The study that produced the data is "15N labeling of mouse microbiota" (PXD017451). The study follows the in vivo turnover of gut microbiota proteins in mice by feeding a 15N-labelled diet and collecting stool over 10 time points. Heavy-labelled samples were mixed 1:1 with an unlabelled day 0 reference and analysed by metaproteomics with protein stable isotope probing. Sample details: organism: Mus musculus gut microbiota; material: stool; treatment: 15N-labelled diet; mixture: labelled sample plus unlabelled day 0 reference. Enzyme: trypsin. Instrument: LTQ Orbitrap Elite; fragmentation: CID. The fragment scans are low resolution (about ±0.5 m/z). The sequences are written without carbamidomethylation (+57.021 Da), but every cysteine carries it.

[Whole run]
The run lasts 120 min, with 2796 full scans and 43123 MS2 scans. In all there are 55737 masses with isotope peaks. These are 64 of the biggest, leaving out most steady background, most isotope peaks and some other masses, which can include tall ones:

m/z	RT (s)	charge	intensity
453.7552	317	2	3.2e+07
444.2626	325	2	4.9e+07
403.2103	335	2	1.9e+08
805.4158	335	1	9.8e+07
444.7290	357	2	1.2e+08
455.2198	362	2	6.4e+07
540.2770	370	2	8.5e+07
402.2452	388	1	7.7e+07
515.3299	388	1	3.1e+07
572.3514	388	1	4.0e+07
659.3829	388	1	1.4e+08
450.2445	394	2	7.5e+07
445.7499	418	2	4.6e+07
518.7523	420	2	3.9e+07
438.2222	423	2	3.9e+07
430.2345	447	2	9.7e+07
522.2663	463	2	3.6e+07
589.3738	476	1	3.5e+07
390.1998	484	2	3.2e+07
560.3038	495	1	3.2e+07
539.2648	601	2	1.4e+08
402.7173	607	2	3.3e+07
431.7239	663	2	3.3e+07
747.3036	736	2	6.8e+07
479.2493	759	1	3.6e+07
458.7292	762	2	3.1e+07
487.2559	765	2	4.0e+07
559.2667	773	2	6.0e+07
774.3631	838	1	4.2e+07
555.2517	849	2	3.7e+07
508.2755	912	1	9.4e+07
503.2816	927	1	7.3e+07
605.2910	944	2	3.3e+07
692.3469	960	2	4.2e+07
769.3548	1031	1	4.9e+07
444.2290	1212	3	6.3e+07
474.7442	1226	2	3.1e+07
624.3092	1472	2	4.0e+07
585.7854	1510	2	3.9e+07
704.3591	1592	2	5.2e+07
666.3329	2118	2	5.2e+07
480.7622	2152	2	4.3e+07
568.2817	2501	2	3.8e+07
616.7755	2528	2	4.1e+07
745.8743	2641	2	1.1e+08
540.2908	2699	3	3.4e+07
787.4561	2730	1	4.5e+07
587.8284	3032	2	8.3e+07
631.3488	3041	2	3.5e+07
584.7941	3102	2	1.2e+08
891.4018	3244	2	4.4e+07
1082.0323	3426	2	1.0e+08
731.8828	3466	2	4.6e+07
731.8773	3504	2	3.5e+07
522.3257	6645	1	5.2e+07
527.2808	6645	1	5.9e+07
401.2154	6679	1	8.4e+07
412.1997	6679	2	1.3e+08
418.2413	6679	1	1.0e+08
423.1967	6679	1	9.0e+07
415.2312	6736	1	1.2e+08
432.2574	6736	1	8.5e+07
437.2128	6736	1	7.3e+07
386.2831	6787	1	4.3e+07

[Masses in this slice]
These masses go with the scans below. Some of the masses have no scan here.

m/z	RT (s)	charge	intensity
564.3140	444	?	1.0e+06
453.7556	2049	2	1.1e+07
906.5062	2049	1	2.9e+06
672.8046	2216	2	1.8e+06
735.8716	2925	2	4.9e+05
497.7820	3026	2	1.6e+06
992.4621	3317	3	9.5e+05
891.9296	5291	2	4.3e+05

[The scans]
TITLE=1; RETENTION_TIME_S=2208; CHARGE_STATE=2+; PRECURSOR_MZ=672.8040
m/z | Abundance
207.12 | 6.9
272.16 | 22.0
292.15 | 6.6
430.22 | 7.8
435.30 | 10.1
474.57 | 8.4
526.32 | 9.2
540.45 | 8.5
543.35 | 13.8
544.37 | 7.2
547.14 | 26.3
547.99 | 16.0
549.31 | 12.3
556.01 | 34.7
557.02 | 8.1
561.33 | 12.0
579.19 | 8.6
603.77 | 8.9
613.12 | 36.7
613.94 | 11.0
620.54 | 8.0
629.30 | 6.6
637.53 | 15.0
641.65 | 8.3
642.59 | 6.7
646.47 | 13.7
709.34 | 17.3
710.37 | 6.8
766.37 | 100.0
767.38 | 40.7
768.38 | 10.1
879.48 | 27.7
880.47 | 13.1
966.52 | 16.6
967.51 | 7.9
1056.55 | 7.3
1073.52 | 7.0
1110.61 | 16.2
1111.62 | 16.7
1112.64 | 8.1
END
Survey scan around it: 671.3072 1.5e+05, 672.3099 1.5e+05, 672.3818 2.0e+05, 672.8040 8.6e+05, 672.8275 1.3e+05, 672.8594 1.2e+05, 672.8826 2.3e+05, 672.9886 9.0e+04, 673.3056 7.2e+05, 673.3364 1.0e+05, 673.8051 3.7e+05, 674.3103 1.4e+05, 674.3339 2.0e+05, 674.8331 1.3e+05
Proposed peptide: SFGSSLGCNYPR [99%]
Peak identities: 207.12 = a2 | 272.16 = y2 | 292.15 = b3 | 435.30 = y3 | 549.31 = y4 | 556.01 = y10++ | 561.33 = b6-H2O | 579.19 = b6 | 620.54 = y11-H2O++ | 629.30 = y11++ | 709.34 = y5 | 710.37 = y5 isotope | 766.37 = y6 | 767.38 = y6 isotope | 879.48 = y7 | 880.47 = y7 isotope | 966.52 = y8 | 967.51 = y8 isotope | 1056.55 = b10-NH3 | 1073.52 = b10 | 1110.61 = y10

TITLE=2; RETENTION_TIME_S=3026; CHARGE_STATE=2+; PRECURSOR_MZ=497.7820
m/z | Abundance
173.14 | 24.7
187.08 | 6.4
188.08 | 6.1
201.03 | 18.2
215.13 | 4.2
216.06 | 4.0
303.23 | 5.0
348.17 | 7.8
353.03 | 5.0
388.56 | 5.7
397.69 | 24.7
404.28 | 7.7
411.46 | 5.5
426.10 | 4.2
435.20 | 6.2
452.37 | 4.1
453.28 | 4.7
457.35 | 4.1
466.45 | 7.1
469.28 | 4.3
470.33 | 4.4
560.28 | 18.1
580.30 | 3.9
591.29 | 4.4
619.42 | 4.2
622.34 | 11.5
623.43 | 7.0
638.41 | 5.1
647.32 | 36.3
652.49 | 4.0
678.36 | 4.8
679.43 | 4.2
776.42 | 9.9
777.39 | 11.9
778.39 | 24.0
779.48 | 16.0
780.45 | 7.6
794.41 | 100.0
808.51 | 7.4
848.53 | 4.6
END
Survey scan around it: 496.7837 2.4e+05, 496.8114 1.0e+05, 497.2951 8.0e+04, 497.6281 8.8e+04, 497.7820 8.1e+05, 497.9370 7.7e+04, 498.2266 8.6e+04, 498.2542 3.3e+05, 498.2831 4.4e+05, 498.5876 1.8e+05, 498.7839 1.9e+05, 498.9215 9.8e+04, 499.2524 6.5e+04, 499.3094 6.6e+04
Proposed peptide: SLFSGVSGLK [99%]
Peak identities: 173.14 = a2 | 201.03 = b2 | 348.17 = b3 | 397.69 = y8++ | 404.28 = y4 | 435.20 = b4 | 560.28 = y6 | 591.29 = b6 | 647.32 = y7 | 678.36 = b7 | 776.42 = y8-H2O | 777.39 = y8-NH3 | 794.41 = y8 | 848.53 = b9

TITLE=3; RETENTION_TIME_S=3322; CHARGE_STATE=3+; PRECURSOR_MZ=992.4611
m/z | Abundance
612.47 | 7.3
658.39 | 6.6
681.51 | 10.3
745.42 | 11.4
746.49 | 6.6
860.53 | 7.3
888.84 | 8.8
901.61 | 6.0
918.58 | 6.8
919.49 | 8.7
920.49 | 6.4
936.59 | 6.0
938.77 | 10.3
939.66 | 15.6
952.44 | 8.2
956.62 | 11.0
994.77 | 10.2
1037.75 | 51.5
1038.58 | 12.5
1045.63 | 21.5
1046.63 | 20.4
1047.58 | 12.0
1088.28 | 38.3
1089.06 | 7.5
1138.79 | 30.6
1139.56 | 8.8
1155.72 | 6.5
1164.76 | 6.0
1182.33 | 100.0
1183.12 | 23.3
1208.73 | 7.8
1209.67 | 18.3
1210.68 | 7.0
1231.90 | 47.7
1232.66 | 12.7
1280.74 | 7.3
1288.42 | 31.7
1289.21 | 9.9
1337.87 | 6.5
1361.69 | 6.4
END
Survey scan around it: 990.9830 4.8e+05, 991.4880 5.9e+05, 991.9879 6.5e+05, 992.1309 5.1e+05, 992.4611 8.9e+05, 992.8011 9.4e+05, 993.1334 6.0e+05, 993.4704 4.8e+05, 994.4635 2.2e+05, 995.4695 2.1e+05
Proposed peptide: NADVLVSTTSPLGN[+0.9840]DEPYTEHIGACGEK [40%]; else NADVLVSTTSPLGNDEPYTEHIGACGEK as its M+1 isotope [25%]
A deamidated peptide is hard to tell from a heavier isotope of the unmodified one.
Peak identities (first sequence): 612.47 = b6 | 681.51 = y12++ or b7-H2O | 901.61 = b9 | 994.77 = y18++ | 1037.75 = y19++ | 1088.28 = y20++ | 1138.79 = y21++ | 1182.33 = y22++ | 1231.90 = y23++ | 1288.42 = y24++ | 1361.69 = y12

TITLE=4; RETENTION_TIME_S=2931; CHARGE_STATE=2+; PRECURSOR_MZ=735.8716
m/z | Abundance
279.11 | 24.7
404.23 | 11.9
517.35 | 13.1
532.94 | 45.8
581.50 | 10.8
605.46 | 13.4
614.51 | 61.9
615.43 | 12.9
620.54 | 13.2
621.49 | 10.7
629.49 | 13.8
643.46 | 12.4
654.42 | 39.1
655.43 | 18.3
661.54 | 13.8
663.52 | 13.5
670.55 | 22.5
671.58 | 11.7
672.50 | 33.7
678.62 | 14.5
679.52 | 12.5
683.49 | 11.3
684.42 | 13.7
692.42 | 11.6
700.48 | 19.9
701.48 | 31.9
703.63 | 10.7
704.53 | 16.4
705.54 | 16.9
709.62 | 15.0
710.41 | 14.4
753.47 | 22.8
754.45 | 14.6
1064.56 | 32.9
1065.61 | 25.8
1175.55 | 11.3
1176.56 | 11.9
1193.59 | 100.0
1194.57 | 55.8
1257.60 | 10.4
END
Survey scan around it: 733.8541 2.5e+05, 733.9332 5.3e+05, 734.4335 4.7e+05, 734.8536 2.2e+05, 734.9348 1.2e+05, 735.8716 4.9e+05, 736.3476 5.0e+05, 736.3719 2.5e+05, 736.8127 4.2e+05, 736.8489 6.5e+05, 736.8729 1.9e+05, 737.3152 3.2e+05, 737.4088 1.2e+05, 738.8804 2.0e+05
Proposed peptide: AGDYPDVVHLATGR [99%]
Peak identities: 404.23 = y4 | 517.35 = y5 | 532.94 = y10++ | 614.51 = y11++ | 620.54 = b12++ | 654.42 = y6 | 655.43 = y6 isotope | 700.48 = y13++ or b7-H2O | 753.47 = y7 | 1064.56 = y10 | 1065.61 = y10 isotope

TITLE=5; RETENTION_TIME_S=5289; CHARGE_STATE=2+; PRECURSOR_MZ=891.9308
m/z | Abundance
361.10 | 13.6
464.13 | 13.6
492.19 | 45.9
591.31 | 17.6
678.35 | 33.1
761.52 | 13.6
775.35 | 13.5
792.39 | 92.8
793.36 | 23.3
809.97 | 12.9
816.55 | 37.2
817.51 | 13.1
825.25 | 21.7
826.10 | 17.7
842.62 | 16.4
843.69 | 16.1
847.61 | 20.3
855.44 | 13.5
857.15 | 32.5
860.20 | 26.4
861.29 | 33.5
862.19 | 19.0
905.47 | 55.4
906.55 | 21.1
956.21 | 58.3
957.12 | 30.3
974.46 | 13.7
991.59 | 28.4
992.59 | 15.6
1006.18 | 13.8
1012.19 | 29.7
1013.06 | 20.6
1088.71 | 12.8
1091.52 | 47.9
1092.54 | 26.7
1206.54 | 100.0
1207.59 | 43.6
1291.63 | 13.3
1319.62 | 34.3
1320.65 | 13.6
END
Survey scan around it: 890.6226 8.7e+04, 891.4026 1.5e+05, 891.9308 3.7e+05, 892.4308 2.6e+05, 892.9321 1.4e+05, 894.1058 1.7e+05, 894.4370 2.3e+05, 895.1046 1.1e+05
Proposed peptide: VSNYIDWINSVMARN[+0.9840] [95%]
Peak identities: 361.10 = y3 | 464.13 = b4 | 492.19 = y4 | 591.31 = y5 | 678.35 = y6 | 775.35 = y7-NH3 | 792.39 = y7 | 793.36 = y7 isotope | 842.62 = y14++ | 905.47 = y8 | 906.55 = y8 isotope | 974.46 = b8-NH3 | 991.59 = b8 | 992.59 = b8 isotope | 1091.52 = y9 | 1092.54 = y9 isotope | 1206.54 = y10 | 1207.59 = y10 isotope | 1291.63 = b11 | 1319.62 = y11 | 1320.65 = y11 isotope

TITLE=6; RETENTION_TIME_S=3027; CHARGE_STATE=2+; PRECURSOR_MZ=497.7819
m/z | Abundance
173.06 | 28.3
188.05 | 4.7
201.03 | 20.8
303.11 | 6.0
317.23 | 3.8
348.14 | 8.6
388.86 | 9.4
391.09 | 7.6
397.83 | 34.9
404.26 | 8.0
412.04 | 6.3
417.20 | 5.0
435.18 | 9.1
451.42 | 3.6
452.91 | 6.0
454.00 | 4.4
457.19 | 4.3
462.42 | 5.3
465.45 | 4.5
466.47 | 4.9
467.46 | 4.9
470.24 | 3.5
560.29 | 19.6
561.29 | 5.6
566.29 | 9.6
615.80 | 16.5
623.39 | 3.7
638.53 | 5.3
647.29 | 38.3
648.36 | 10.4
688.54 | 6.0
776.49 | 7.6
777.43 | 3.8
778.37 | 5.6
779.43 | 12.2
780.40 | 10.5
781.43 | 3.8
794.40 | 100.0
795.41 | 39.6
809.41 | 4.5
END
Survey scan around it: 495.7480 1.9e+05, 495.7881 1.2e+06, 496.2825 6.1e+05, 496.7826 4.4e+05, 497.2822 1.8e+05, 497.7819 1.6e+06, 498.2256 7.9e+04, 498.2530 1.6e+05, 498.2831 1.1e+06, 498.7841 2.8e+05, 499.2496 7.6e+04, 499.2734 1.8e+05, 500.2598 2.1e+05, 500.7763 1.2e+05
Same precursor as scan 2 and at about the same time. The peaks in common include that scan's b2, b3, b4, y4, y6, y7, y8 and y8++.
Proposed peptide: SLFSGVSGLK [95%]
Peak identities: 173.06 = a2 | 201.03 = b2 | 317.23 = y3 | 348.14 = b3 | 388.86 = y8-H2O++ | 397.83 = y8++ | 404.26 = y4 | 417.20 = b4-H2O | 435.18 = b4 | 560.29 = y6 | 561.29 = y6 isotope | 647.29 = y7 | 648.36 = y7 isotope | 794.40 = y8 | 795.41 = y8 isotope

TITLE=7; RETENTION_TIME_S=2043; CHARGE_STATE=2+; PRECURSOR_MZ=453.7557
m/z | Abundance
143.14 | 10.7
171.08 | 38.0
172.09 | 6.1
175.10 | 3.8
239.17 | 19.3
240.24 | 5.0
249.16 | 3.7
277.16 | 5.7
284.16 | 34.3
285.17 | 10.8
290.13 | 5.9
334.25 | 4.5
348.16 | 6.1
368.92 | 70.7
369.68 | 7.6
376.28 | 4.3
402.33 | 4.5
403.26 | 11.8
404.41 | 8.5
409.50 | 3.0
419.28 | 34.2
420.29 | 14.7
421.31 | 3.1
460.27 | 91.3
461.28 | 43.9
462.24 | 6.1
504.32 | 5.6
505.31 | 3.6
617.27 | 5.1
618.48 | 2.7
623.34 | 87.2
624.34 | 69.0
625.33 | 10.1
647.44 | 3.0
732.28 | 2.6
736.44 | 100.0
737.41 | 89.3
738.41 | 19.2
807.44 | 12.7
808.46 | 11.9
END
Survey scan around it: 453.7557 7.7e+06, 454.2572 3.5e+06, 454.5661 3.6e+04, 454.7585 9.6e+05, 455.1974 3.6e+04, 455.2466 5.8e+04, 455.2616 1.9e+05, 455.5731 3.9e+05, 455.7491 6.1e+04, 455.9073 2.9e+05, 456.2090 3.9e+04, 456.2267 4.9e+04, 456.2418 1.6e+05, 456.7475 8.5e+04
Proposed peptide: VALYGIDR [99%]
Peak identities: 143.14 = a2 | 171.08 = b2 | 175.10 = y1 | 284.16 = b3 | 290.13 = y2 | 368.92 = y6++ | 403.26 = y3 | 460.27 = y4 | 504.32 = b5 | 617.27 = b6 | 623.34 = y5 | 732.28 = b7 | 736.44 = y6 | 807.44 = y7

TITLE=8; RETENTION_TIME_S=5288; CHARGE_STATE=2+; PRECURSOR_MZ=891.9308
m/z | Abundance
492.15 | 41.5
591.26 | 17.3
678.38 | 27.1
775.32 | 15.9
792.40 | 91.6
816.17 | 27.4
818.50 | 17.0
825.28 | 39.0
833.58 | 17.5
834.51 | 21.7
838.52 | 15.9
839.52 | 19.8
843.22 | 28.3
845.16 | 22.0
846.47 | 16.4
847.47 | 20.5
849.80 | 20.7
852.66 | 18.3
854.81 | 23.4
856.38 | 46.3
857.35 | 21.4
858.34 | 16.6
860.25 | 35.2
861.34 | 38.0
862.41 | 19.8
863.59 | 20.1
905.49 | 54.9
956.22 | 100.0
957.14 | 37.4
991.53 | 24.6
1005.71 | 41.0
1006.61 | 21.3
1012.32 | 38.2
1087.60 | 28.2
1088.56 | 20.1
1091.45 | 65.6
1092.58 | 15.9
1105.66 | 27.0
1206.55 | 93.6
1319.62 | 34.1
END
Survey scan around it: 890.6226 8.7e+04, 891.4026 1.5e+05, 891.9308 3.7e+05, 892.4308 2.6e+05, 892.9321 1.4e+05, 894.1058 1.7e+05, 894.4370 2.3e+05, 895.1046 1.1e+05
The same precursor as scan 5 and at about the same time. Shared peaks include that scan's y4, y5, y6, y7, y8, y9, y10 and y11.
Proposed peptide: VSNYIDWINSVMARN[+0.9840] [98%]
Peak identities: 492.15 = y4 | 591.26 = y5 | 678.38 = y6 | 775.32 = y7-NH3 | 792.40 = y7 | 833.58 = y14-H2O++ | 905.49 = y8 | 991.53 = b8 | 1087.60 = b9-H2O | 1091.45 = y9 | 1092.58 = y9 isotope | 1105.66 = b9 | 1206.55 = y10 | 1319.62 = y11

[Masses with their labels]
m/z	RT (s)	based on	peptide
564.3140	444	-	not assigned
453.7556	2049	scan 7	VALYGIDR
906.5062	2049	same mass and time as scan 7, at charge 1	VALYGIDR
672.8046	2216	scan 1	SFGSSLGCNYPR
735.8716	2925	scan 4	AGDYPDVVHLATGR
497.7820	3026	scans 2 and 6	SLFSGVSGLK
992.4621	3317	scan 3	NADVLVSTTSPLGN[+0.9840]DEPYTEHIGACGEK (only a guess)
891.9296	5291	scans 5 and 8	VSNYIDWINSVMARN[+0.9840]